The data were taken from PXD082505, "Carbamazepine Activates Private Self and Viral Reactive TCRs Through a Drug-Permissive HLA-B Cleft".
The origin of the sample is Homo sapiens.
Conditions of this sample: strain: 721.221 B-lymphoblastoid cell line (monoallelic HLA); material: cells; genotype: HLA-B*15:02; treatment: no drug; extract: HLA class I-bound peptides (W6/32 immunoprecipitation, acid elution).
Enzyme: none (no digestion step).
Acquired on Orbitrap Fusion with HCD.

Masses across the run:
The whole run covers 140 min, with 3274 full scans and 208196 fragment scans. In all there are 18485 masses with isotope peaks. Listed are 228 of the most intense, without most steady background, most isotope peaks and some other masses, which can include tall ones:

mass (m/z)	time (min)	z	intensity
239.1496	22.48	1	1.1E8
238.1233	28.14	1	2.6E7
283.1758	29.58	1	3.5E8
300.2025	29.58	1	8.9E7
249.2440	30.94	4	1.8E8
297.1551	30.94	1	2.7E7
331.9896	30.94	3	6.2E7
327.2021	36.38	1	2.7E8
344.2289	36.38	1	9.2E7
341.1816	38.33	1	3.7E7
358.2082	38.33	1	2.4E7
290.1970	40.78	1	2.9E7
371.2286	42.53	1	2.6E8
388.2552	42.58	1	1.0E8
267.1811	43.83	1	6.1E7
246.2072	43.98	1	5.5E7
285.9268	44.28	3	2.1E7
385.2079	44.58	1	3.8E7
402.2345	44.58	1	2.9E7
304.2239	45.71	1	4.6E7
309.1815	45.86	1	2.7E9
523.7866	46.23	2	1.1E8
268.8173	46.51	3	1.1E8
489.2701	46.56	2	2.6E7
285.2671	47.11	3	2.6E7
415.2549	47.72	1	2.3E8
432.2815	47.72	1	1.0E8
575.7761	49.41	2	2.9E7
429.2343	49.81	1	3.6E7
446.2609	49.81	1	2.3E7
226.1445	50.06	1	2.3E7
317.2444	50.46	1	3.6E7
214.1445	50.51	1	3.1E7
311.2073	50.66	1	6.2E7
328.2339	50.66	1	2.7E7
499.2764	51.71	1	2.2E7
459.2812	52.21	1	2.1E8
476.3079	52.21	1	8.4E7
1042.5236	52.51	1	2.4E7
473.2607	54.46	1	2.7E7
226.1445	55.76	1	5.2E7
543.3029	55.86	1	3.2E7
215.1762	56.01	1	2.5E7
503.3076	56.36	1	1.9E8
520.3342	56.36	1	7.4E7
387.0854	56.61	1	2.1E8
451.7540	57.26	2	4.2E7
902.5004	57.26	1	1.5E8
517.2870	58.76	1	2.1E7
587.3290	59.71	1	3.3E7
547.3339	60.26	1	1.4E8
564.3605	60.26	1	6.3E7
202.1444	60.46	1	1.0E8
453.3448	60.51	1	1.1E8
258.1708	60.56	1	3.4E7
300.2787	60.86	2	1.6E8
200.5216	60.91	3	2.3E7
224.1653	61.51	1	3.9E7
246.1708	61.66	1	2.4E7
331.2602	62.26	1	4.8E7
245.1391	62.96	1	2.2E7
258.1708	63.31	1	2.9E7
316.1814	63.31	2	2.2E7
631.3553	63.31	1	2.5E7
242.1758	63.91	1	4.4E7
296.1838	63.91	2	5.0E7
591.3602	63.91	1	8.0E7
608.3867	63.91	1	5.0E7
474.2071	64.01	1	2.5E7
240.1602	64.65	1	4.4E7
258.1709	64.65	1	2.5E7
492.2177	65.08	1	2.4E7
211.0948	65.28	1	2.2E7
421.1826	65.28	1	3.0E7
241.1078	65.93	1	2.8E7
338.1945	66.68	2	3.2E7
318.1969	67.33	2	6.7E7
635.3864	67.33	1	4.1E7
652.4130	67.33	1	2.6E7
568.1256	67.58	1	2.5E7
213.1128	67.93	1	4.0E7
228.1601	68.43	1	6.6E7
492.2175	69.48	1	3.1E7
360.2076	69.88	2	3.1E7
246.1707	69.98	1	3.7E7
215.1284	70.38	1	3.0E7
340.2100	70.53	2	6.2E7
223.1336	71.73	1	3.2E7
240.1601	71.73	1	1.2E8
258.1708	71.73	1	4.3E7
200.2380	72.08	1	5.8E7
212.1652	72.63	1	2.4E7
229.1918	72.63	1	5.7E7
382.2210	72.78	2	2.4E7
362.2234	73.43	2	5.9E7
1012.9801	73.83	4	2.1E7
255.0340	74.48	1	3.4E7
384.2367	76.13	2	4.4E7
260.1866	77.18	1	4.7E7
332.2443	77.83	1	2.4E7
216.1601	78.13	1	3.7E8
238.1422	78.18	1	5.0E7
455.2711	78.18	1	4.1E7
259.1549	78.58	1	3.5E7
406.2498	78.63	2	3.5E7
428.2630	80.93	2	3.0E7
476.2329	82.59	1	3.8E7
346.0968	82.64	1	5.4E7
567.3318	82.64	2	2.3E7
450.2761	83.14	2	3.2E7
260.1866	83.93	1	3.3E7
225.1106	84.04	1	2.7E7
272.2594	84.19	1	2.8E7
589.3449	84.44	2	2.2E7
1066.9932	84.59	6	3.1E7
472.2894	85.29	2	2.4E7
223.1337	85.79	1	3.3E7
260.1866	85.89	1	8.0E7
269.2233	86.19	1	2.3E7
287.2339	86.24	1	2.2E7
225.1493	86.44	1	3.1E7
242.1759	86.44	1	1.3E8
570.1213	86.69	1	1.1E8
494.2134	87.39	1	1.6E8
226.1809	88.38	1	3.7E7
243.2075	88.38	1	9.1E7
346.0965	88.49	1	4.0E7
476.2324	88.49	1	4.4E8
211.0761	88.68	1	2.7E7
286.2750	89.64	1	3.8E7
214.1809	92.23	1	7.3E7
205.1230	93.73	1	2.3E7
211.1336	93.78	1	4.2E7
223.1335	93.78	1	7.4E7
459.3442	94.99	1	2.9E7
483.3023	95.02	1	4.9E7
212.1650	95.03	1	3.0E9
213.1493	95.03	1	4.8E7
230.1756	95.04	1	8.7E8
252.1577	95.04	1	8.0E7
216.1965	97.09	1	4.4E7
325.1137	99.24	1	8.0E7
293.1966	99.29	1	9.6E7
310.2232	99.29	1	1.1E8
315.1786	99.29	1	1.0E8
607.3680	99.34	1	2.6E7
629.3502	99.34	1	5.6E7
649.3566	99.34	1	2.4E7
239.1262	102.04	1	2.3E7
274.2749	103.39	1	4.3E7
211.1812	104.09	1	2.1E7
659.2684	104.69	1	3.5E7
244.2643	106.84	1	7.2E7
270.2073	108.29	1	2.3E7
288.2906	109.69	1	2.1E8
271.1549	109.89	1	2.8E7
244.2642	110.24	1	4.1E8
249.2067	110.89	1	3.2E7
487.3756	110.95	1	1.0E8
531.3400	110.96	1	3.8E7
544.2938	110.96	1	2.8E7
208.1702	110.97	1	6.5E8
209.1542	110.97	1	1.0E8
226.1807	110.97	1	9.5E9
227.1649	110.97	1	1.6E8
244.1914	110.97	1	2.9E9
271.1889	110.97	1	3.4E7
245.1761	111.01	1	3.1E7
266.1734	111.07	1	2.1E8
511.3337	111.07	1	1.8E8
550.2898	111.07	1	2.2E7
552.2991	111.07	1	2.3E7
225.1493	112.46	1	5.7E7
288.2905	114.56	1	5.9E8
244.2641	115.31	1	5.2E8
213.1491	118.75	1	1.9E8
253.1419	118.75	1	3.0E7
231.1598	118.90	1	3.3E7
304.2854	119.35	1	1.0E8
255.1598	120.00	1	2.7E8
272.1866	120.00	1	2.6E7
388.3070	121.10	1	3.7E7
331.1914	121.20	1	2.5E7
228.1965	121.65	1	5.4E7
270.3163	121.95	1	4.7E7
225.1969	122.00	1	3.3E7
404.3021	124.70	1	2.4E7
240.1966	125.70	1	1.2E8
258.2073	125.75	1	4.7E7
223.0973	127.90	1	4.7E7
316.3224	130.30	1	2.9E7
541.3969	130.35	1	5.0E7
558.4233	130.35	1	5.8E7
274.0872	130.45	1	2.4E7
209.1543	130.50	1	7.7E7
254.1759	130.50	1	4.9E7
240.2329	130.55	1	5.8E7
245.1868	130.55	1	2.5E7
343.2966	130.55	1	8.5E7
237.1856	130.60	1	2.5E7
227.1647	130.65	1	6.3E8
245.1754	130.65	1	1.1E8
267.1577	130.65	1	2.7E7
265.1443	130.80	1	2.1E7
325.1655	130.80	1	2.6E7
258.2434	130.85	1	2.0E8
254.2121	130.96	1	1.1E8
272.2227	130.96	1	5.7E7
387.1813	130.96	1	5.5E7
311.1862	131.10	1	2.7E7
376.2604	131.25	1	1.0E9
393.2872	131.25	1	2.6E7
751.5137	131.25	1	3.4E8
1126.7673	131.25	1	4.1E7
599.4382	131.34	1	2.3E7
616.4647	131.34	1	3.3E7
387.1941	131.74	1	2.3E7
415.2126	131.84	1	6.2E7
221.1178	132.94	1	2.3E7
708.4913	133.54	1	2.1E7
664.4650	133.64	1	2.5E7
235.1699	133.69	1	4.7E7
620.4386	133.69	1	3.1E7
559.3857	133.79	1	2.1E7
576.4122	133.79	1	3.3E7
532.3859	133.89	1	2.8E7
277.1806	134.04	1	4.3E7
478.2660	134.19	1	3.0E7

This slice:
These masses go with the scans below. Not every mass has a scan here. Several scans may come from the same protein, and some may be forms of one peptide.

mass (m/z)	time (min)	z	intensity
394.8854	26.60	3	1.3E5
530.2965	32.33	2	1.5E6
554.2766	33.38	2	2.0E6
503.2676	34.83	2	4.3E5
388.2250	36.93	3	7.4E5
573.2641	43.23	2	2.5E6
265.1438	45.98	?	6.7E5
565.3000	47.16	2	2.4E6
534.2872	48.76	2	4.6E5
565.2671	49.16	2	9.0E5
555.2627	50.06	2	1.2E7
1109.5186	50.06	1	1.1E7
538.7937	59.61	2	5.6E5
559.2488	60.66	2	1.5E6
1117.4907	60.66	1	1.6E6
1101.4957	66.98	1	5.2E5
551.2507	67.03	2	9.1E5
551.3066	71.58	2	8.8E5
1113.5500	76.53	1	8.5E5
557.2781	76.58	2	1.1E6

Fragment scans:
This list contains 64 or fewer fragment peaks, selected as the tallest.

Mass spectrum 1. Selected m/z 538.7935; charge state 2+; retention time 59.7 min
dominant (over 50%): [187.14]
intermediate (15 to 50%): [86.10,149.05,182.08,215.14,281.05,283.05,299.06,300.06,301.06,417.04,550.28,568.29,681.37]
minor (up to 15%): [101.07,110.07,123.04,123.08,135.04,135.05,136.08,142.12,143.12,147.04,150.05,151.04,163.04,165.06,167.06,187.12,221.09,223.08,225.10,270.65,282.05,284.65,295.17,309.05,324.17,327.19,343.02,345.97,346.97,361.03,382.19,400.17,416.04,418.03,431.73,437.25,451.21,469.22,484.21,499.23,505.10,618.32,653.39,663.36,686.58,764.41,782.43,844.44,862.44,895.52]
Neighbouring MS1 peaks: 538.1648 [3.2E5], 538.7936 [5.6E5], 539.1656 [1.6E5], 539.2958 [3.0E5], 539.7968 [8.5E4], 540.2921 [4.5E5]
Proposed peptide: TLPFHSVIY - 95%
Source protein: Disintegrin and metalloproteinase domain-containing protein 10 (ADAM10, O14672)
Peak assignments:
  86.10 L/I immonium
  110.07 H immonium
  136.08 Y immonium
  182.08 y1+
  187.14 a2+
  215.14 b2+
  295.17 y2+
  324.17 internal-HSV
  382.19 internal-PFH
  431.73 y7++
  437.25 internal-HSVI
  469.22 internal-PFHS
  568.29 internal-PFHSV
  618.32 y5+
  681.37 internal-PFHSVI
  764.41 b7-H2O+
  782.43 b7+
  844.44 y7-H2O+
  862.44 y7+

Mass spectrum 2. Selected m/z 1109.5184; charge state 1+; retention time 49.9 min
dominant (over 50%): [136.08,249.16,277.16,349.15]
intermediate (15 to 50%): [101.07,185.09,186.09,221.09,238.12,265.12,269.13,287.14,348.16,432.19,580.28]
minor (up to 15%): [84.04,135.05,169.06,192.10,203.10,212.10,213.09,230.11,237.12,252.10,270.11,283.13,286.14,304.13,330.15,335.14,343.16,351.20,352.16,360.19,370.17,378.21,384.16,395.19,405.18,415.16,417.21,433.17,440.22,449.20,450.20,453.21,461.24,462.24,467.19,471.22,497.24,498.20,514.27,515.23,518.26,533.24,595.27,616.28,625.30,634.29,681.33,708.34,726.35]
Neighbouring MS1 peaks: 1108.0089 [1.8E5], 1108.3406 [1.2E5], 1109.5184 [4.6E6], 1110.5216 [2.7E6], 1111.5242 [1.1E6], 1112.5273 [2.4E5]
Proposed peptide: YLYGQTTTY - 99%
Source protein: DNA topoisomerase 2-alpha (TOP2A, P11388)
Peak assignments:
  84.04 Q-NH3 immonium
  101.07 Q immonium
  136.08 Y immonium
  249.16 a2+
  265.12 y2-H2O+
  269.13 internal-GQT-H2O
  277.16 b2+
  283.13 y2+
  287.14 internal-GQT
  349.15 internal-YGQ
  440.22 b3+
  450.20 internal-YGQT
  462.24 internal-LYGQ
  497.24 b4+
  595.27 y5-H2O+
  625.30 b5+
  708.34 b6-H2O+
  726.35 b6+

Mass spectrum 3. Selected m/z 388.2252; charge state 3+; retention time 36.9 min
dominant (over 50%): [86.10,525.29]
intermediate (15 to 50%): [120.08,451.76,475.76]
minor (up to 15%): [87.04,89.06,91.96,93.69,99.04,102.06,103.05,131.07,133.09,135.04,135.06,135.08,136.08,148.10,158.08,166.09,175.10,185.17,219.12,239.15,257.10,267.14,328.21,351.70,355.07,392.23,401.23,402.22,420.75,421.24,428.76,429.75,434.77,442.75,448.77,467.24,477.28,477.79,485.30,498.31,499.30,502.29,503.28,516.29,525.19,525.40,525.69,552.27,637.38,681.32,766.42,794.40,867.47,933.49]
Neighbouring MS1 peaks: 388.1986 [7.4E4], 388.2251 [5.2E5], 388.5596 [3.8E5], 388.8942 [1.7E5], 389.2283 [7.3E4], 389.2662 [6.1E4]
Proposed peptide: IVRLERETF - 99%
Source protein: Transcription elongation factor SPT5 (SUPT5H, O00267)
Peak assignments:
  86.10 L/I immonium
  102.06 E immonium
  120.08 F immonium
  166.09 y1+
  185.17 a2+
  267.14 y2+
  448.77 b7++
  467.24 y7-NH3++
  475.76 y7++
  498.31 internal-VRLE
  499.30 b8++
  516.29 y8-H2O++
  525.29 y8++
  552.27 y4+
  681.32 y5+
  794.40 y6+
  933.49 y7-NH3+

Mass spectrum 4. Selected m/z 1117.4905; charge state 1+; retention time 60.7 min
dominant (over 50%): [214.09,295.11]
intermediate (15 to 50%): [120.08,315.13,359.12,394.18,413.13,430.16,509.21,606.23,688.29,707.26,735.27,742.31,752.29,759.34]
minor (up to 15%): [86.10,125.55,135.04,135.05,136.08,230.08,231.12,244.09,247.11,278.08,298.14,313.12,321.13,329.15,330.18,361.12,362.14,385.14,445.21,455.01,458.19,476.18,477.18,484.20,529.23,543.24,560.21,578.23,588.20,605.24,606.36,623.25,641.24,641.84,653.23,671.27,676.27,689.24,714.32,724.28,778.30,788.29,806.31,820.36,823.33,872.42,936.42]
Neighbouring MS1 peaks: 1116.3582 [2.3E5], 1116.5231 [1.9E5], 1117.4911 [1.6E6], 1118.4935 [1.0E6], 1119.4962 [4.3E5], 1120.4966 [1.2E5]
Proposed peptide: FM[+15.9949]VDNEAIY - 99%
Source protein: Tubulin alpha-1A chain (TUBA1A, Q71U36) (or a close relative)
Peak assignments:
  86.10 L/I immonium
  120.08 F immonium
  136.08 Y immonium
  231.12 b2-CH4SO+
  295.11 b2+
  315.13 internal-NEA
  329.15 internal-VDN
  330.18 b3-CH4SO+
  359.12 internal-DNE
  362.14 internal-M[+15.9949]VD
  394.18 b3+
  430.16 internal-DNEA
  445.21 b4-CH4SO+
  458.19 internal-VDNE
  476.18 internal-M[+15.9949]VDN
  509.21 b4+
  605.24 b5-H2O+
  606.23 b5-NH3+
  623.25 b5+
  688.29 b6-CH4SO+
  735.27 b6-NH3+
  752.29 b6+
  759.34 b7-CH4SO+
  806.31 b7-NH3+
  823.33 b7+
  872.42 b8-CH4SO+
  936.42 b8+

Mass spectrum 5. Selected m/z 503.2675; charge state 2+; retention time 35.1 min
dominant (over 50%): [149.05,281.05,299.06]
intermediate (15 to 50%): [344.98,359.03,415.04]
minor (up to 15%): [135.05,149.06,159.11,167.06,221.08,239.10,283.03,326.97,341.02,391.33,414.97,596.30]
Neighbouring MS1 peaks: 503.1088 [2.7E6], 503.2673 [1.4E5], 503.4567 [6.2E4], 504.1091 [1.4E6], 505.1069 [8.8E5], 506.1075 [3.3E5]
Proposed peptide: SVKDPSPLY - 60%
Source protein: Protein Mdm4 (MDM4, O15151), if the peptide is right
Peak assignments:
  159.11 a2+
  596.30 b6-H2O+

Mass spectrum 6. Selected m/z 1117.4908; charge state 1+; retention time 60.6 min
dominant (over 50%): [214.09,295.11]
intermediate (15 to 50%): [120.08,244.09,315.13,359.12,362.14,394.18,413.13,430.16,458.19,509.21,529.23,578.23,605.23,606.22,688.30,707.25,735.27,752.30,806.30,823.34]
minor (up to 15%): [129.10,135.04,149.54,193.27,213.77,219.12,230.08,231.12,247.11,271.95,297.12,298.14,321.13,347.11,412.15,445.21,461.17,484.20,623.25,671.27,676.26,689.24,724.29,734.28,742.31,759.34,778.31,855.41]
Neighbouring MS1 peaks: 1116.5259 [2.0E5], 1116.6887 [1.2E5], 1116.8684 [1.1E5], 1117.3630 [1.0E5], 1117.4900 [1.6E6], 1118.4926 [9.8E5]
Same precursor as scan 4 and at about the same time. The peaks in common include that scan's b2+, b3+, b4+, b5+ and b6+.
Proposed peptide: FM[+15.9949]VDNEAIY - 99%
Source protein: Tubulin alpha-1A chain (TUBA1A, Q71U36) (or a close relative)
Peak assignments:
  120.08 F immonium
  231.12 b2-CH4SO+
  295.11 b2+
  297.12 internal-NEA-H2O
  315.13 internal-NEA
  359.12 internal-DNE
  362.14 internal-M[+15.9949]VD
  394.18 b3+
  430.16 internal-DNEA
  445.21 b4-CH4SO+
  458.19 internal-VDNE
  509.21 b4+
  606.22 b5-NH3+
  623.25 b5+
  688.30 b6-CH4SO+
  734.28 b6-H2O+
  735.27 b6-NH3+
  752.30 b6+
  759.34 b7-CH4SO+
  806.30 b7-NH3+

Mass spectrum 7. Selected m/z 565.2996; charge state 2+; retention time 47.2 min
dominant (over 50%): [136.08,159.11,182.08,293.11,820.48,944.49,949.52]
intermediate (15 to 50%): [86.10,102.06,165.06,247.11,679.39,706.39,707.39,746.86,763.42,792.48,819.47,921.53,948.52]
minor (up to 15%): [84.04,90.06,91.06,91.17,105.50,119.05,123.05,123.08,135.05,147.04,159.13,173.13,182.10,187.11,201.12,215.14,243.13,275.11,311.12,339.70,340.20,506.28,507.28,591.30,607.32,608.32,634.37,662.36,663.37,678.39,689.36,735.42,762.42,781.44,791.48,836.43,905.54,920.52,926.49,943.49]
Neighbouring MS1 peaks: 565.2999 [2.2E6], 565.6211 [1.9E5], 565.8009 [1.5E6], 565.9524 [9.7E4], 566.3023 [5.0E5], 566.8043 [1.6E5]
Proposed peptide: SVYRTVIEY - 99%
Source protein: N-alpha-acetyltransferase 20 (NAA20, P61599)
Peak assignments:
  84.04 E-H2O immonium
  86.10 L/I immonium
  102.06 E immonium
  136.08 Y immonium
  159.11 a2+
  173.13 internal-TV-CO
  182.08 y1+
  187.11 b2+
  201.12 internal-TV
  215.14 internal-IE-CO
  243.13 internal-IE
  293.11 y2-H2O+
  311.12 y2+
  506.28 b4+
  607.32 b5+
  678.39 a6+
  689.36 b6-NH3+
  706.39 b6+
  762.42 y6-H2O+
  791.48 a7+
  819.47 b7+
  920.52 a8+
  943.49 y7+
  948.52 b8+

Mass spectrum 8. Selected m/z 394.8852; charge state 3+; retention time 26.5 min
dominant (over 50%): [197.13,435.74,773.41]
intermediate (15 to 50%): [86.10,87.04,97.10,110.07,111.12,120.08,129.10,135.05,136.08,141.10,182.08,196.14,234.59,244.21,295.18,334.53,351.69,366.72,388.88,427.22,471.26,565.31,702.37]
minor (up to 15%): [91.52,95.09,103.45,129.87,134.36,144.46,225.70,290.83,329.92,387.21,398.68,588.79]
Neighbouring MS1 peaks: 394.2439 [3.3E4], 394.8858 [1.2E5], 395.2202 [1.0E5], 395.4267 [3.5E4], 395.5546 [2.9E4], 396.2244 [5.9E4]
Proposed peptide: QLAPAHRNLY - 99%
Source protein: Zinc finger protein 69 homolog B (ZFP69B, Q9UJL9)
Peak assignments:
  86.10 L/I immonium
  110.07 H immonium
  136.08 Y immonium
  182.08 y1+
  295.18 b3-H2O+
  351.69 y5++
  387.21 y6++
  388.88 precursor-H2O+++
  427.22 y7-NH3++
  435.74 y7++
  471.26 y8++
  565.31 y4+
  702.37 y5+
  773.41 y6+

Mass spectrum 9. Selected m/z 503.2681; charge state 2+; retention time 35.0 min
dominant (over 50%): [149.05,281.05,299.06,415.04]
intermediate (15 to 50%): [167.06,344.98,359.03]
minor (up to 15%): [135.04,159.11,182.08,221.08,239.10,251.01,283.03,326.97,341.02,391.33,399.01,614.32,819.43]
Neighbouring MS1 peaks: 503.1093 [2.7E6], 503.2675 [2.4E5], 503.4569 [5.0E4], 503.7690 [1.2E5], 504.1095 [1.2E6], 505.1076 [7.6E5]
Proposed peptide: SVKDPSPLY - 90%
Source protein: Protein Mdm4 (MDM4, O15151)
Peak assignments:
  159.11 a2+
  182.08 y1+
  614.32 b6+
  819.43 y7+

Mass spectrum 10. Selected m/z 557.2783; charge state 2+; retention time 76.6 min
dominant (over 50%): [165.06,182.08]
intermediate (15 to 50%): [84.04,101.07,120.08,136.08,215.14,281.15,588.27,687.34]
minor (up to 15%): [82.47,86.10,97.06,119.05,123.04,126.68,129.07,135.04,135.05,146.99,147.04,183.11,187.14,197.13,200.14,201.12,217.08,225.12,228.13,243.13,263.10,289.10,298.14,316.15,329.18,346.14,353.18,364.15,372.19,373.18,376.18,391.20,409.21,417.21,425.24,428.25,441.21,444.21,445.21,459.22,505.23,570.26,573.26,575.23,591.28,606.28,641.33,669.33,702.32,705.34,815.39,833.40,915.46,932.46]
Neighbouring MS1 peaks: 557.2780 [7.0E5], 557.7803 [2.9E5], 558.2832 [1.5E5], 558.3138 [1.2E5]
Proposed peptide: ELFDTVQVY - 99%
Source protein: GATOR1 complex protein NPRL2 (NPRL2, Q8WTW4)
Peak assignments:
  84.04 E-H2O immonium
  86.10 L/I immonium
  101.07 Q immonium
  120.08 F immonium
  136.08 Y immonium
  182.08 y1+
  183.11 internal-TV-H2O
  200.14 internal-VQ-CO
  201.12 internal-TV
  215.14 a2+
  217.08 internal-DT
  225.12 b2-H2O+
  228.13 internal-VQ
  243.13 b2+
  263.10 internal-FD
  281.15 y2+
  298.14 internal-DTV-H2O
  316.15 internal-DTV
  329.18 internal-TVQ
  346.14 internal-FDT-H2O
  364.15 internal-FDT
  372.19 b3-H2O+
  376.18 internal-LFD
  391.20 y3-H2O+
  409.21 y3+
  428.25 internal-TVQV
  444.21 internal-DTVQ
  505.23 b4+
  588.27 b5-H2O+
  606.28 b5+
  687.34 b6-H2O+
  705.34 b6+
  815.39 b7-H2O+
  833.40 b7+
  932.46 b8+

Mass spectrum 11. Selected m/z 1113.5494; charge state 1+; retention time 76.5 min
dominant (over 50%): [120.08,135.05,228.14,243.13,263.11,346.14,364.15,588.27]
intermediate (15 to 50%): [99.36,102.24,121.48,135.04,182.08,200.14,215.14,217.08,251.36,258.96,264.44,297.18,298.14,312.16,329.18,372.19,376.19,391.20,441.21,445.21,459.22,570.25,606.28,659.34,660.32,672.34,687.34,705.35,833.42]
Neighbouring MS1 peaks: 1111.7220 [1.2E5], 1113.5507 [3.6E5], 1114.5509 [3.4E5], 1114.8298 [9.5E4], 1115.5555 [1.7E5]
Same neutral mass as scan 10, in a different charge state and at about the same time. Shared peaks include that scan's b2+, b5+, b6+ and y1+.
Proposed peptide: ELFDTVQVY - 98%
Source protein: GATOR1 complex protein NPRL2 (NPRL2, Q8WTW4)
Peak assignments:
  120.08 F immonium
  182.08 y1+
  215.14 a2+
  243.13 b2+
  329.18 internal-TVQ
  346.14 internal-FDT-H2O
  364.15 internal-FDT
  376.19 internal-LFD
  391.20 y3-H2O+
  588.27 b5-H2O+
  606.28 b5+
  687.34 b6-H2O+
  705.35 b6+

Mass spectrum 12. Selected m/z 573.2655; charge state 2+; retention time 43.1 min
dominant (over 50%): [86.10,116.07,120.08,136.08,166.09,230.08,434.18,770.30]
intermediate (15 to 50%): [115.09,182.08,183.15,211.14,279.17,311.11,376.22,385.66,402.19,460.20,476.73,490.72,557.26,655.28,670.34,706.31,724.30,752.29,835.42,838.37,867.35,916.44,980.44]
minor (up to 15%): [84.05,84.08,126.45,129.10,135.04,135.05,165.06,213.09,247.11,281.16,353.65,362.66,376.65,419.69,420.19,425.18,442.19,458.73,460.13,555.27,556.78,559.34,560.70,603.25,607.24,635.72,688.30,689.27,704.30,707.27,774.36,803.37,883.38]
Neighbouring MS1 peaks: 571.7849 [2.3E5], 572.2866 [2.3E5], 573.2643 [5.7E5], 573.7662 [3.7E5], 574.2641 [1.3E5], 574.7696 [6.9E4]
Proposed peptide: YM[+15.9949]KSEDPLF - 98%
Source protein: DNA polymerase delta catalytic subunit (POLD1, P28340)
Peak assignments:
  84.05 E-H2O immonium
  84.08 K-NH3 immonium
  86.10 L/I immonium
  120.08 F immonium
  136.08 Y immonium
  166.09 y1+
  183.15 internal-PL-CO
  211.14 internal-PL
  213.09 internal-DP
  247.11 b2-CH4SO+
  279.17 y2+
  311.11 b2+
  376.22 y3+
  376.65 b6-H2O++
  385.66 b6++
  425.18 b7-H2O++
  434.18 b7++
  460.20 internal-KSED
  490.72 b8++
  655.28 b5+
  706.31 b6-CH4SO+
  752.29 b6-H2O+
  770.30 b6+
  835.42 y7+
  867.35 b7+
  916.44 b8-CH4SO+
  980.44 b8+

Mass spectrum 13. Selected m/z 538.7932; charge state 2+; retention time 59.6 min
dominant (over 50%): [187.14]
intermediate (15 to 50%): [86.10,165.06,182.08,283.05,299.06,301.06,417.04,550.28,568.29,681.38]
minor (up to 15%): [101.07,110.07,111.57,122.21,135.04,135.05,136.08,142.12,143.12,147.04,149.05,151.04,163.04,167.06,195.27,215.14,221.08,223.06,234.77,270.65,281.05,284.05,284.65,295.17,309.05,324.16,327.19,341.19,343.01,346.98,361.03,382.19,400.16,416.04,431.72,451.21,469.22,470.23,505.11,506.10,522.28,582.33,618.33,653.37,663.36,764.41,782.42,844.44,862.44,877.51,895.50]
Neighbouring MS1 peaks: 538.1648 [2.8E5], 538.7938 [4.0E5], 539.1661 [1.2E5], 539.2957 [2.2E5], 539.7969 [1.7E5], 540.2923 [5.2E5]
The same precursor as scan 1 and at about the same time. Recurring here: that scan's b2+, b7+, y1+, y2+, y5+, y7+ and y7++.
Proposed peptide: TLPFHSVIY - 95%
Source protein: Disintegrin and metalloproteinase domain-containing protein 10 (ADAM10, O14672)
Peak assignments:
  86.10 L/I immonium
  110.07 H immonium
  136.08 Y immonium
  182.08 y1+
  187.14 a2+
  215.14 b2+
  295.17 y2+
  324.16 internal-HSV
  382.19 internal-PFH
  431.72 y7++
  469.22 internal-PFHS
  568.29 internal-PFHSV
  618.33 y5+
  764.41 b7-H2O+
  782.42 b7+
  844.44 y7-H2O+
  862.44 y7+
  895.50 b8+

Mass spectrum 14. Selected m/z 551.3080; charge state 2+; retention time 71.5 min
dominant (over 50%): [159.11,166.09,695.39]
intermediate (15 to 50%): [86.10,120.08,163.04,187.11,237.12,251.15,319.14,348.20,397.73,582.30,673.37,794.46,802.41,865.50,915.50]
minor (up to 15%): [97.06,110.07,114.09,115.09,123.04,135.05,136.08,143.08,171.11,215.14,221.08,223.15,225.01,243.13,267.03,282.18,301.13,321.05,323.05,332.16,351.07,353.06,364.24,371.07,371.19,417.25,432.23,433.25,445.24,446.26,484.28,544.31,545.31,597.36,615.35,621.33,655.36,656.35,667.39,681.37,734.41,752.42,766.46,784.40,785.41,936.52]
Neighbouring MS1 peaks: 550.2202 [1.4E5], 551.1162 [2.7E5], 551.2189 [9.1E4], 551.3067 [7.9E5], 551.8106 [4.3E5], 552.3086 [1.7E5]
Proposed peptide: HLPAYLVAAF - 95%
Source protein: Nucleolar complex protein 4 homolog (NOC4L, Q9BVI4)
Peak assignments:
  86.10 L/I immonium
  110.07 H immonium
  115.09 internal-AA-CO
  120.08 F immonium
  136.08 Y immonium
  143.08 internal-AA
  166.09 y1+
  171.11 internal-VA
  223.15 a2+
  237.12 y2+
  251.15 b2+
  282.18 internal-LPA
  332.16 internal-PAY
  397.73 b7++
  433.25 b8++
  445.24 internal-LPAY
  544.31 internal-PAYLV
  582.30 b5+
  615.35 internal-PAYLVA
  667.39 a6+
  695.39 b6+
  766.46 a7+
  794.46 b7+
  865.50 b8+
  936.52 b9+

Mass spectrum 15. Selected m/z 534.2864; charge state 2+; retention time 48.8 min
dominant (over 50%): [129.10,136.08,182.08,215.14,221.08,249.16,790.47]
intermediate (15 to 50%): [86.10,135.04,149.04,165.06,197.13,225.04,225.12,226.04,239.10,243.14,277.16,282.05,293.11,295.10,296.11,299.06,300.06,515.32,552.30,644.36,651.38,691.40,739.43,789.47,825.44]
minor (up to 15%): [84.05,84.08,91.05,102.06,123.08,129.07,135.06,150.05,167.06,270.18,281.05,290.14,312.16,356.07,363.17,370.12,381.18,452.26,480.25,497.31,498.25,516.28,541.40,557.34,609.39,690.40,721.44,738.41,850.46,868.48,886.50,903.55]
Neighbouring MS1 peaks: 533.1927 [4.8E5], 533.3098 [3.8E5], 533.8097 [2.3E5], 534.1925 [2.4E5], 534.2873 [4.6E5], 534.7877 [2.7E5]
Proposed peptide: ELSSVKLEY - 99%
Source protein: Kinesin-like protein KIF15 (KIF15, Q9NS87)
Peak assignments:
  84.05 E-H2O immonium
  84.08 K-NH3 immonium
  86.10 L/I immonium
  102.06 a1+
  136.08 Y immonium
  182.08 y1+
  215.14 a2+
  225.12 b2-H2O+
  243.14 b2+
  293.11 y2-H2O+
  312.16 b3-H2O+
  498.25 b5-H2O+
  552.30 y4+
  644.36 b6+
  651.38 y5+
  738.41 y6+
  739.43 b7-H2O+
  825.44 y7+
  868.48 b8-H2O+
  886.50 b8+

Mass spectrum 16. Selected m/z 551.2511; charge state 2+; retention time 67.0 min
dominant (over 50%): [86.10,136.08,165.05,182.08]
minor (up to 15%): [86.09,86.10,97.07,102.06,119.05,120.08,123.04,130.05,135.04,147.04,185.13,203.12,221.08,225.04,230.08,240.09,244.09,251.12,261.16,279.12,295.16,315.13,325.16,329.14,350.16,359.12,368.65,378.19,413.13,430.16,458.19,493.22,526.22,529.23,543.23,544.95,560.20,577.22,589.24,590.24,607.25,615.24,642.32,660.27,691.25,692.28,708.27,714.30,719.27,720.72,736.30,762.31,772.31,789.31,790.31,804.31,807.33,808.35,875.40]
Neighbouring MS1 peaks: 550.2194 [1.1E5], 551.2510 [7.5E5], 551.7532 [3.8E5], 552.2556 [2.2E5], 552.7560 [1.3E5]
Against scan 4, the neutral mass is about 16.00 Da lighter. Shifted by that mass: that scan's b2+ to 279.12, b3+ to 378.19, b4+ to 493.22, b5+ to 607.25, b6+ to 736.30.
Proposed peptide: FMVDNEAIY - 99%
Source protein: Tubulin alpha-1A chain (TUBA1A, Q71U36) (or a close relative)
Peak assignments:
  86.10 L/I immonium
  102.06 E immonium
  120.08 F immonium
  136.08 Y immonium
  182.08 y1+
  185.13 internal-AI
  230.08 internal-DN
  244.09 internal-NE
  251.12 a2+
  279.12 b2+
  295.16 y2+
  315.13 internal-NEA
  329.14 internal-VDN
  359.12 internal-DNE
  378.19 b3+
  430.16 internal-DNEA
  458.19 internal-VDNE
  493.22 b4+
  589.24 b5-H2O+
  590.24 b5-NH3+
  607.25 b5+
  719.27 b6-NH3+
  736.30 b6+
  790.31 b7-NH3+
  807.33 b7+

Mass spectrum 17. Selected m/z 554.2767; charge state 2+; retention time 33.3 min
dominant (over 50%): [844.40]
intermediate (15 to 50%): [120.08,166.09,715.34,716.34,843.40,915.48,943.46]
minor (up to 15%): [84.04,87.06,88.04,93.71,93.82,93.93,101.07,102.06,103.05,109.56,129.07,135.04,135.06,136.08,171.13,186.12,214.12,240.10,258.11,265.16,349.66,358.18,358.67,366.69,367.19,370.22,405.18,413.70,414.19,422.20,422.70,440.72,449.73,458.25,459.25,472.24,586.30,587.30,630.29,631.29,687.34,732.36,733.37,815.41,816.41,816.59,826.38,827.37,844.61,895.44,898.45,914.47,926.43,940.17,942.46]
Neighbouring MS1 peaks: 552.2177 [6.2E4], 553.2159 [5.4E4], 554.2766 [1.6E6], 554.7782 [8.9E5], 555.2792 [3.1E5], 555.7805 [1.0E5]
Proposed peptide: NVRSEEQVF - 98%
Source protein: Kelch-like protein 20 (KLHL20, Q9Y2M5)
Peak assignments:
  84.04 E-H2O immonium
  87.06 a1+
  101.07 Q immonium
  102.06 E immonium
  120.08 F immonium
  166.09 y1+
  186.12 a2+
  214.12 b2+
  265.16 y2+
  358.18 b6++
  370.22 b3+
  422.20 b7++
  586.30 b5+
  715.34 b6+
  843.40 b7+
  914.47 a8+
  942.46 b8+

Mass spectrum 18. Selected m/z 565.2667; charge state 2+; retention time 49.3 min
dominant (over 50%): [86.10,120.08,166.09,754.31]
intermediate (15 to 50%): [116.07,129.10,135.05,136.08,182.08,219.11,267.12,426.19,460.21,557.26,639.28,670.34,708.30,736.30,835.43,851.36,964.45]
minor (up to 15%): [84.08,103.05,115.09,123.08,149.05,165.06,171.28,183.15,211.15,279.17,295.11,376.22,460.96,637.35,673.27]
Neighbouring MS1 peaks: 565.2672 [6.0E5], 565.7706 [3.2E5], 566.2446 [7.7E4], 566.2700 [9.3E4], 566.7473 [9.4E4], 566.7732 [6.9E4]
Against scan 12, this peptide measures about 16.00 Da lighter. Shared peaks include that scan's y1+, y2+, y3+ and y7+. Shifted by that mass, divided by the ion's charge: scan 12's b2+ to 295.11, b5+ to 639.28, b6+ to 754.31, b7+ to 851.36, b7++ to 426.19.
Proposed peptide: YMKSEDPLF - 99%
Source protein: DNA polymerase delta catalytic subunit (POLD1, P28340)
Peak assignments:
  84.08 K-NH3 immonium
  86.10 L/I immonium
  120.08 F immonium
  136.08 Y immonium
  166.09 y1+
  183.15 internal-PL-CO
  211.15 internal-PL
  267.12 a2+
  279.17 y2+
  295.11 b2+
  376.22 y3+
  426.19 b7++
  460.21 internal-KSED
  639.28 b5+
  736.30 b6-H2O+
  754.31 b6+
  835.43 y7+
  851.36 b7+
  964.45 b8+

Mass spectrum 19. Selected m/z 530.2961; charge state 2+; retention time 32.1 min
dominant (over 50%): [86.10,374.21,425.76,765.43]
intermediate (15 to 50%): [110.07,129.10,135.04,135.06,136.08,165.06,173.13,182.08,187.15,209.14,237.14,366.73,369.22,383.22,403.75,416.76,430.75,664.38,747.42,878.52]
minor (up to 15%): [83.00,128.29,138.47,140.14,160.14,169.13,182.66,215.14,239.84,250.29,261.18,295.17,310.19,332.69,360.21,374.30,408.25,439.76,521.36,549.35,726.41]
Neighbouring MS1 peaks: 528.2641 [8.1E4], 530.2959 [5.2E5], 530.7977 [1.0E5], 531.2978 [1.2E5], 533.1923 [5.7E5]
Proposed peptide: HVKAIDTIY - 85%
Source protein: Disintegrin and metalloproteinase domain-containing protein 10 (ADAM10, O14672)
Peak assignments:
  86.10 L/I immonium
  110.07 H immonium
  136.08 Y immonium
  182.08 y1+
  187.15 internal-TI-CO
  209.14 a2+
  215.14 internal-TI
  237.14 b2+
  295.17 y2+
  332.69 b6++
  374.21 b7-H2O++
  383.22 b7++
  430.75 b8-H2O++
  439.76 b8++
  521.36 a5+
  549.35 b5+
  664.38 b6+
  747.42 b7-H2O+
  765.43 b7+
  878.52 b8+

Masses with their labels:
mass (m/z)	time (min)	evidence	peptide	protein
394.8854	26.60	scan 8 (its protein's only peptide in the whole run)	QLAPAHRNLY	ZFP69B (rests on one peptide)
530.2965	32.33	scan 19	HVKAIDTIY	ADAM10
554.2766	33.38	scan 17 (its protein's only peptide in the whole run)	NVRSEEQVF	KLHL20 (rests on one peptide)
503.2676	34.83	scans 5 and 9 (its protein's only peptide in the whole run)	SVKDPSPLY	MDM4 (rests on one peptide)
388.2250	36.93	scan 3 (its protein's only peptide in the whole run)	IVRLERETF	SUPT5H (rests on one peptide)
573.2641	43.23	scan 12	YM[+15.9949]KSEDPLF	POLD1
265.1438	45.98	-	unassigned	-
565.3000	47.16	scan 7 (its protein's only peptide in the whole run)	SVYRTVIEY	NAA20 (rests on one peptide)
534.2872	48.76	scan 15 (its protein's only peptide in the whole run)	ELSSVKLEY	KIF15 (rests on one peptide)
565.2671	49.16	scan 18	YMKSEDPLF	POLD1
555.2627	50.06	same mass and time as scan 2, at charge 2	YLYGQTTTY	TOP2A
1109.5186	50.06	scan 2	YLYGQTTTY	TOP2A
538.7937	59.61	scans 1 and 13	TLPFHSVIY	ADAM10
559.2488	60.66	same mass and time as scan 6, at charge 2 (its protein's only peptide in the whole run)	FM[+15.9949]VDNEAIY	TUBA1A (or a close relative) (rests on one peptide)
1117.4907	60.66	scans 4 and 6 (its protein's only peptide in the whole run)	FM[+15.9949]VDNEAIY	TUBA1A (or a close relative) (rests on one peptide)
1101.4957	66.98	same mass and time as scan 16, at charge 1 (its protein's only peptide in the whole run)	FMVDNEAIY	TUBA1A (or a close relative) (rests on one peptide)
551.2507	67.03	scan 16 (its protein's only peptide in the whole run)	FMVDNEAIY	TUBA1A (or a close relative) (rests on one peptide)
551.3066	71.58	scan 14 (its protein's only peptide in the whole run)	HLPAYLVAAF	NOC4L (rests on one peptide)
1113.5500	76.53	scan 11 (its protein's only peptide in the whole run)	ELFDTVQVY	NPRL2 (rests on one peptide)
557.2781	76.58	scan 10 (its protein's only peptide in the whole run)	ELFDTVQVY	NPRL2 (rests on one peptide)

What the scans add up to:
- Scans 1, 13 and 19: 2 peptides of Disintegrin and metalloproteinase domain-containing protein 10 (ADAM10, O14672). These scans cover residues 148-156 and 249-257 of its 748 residues.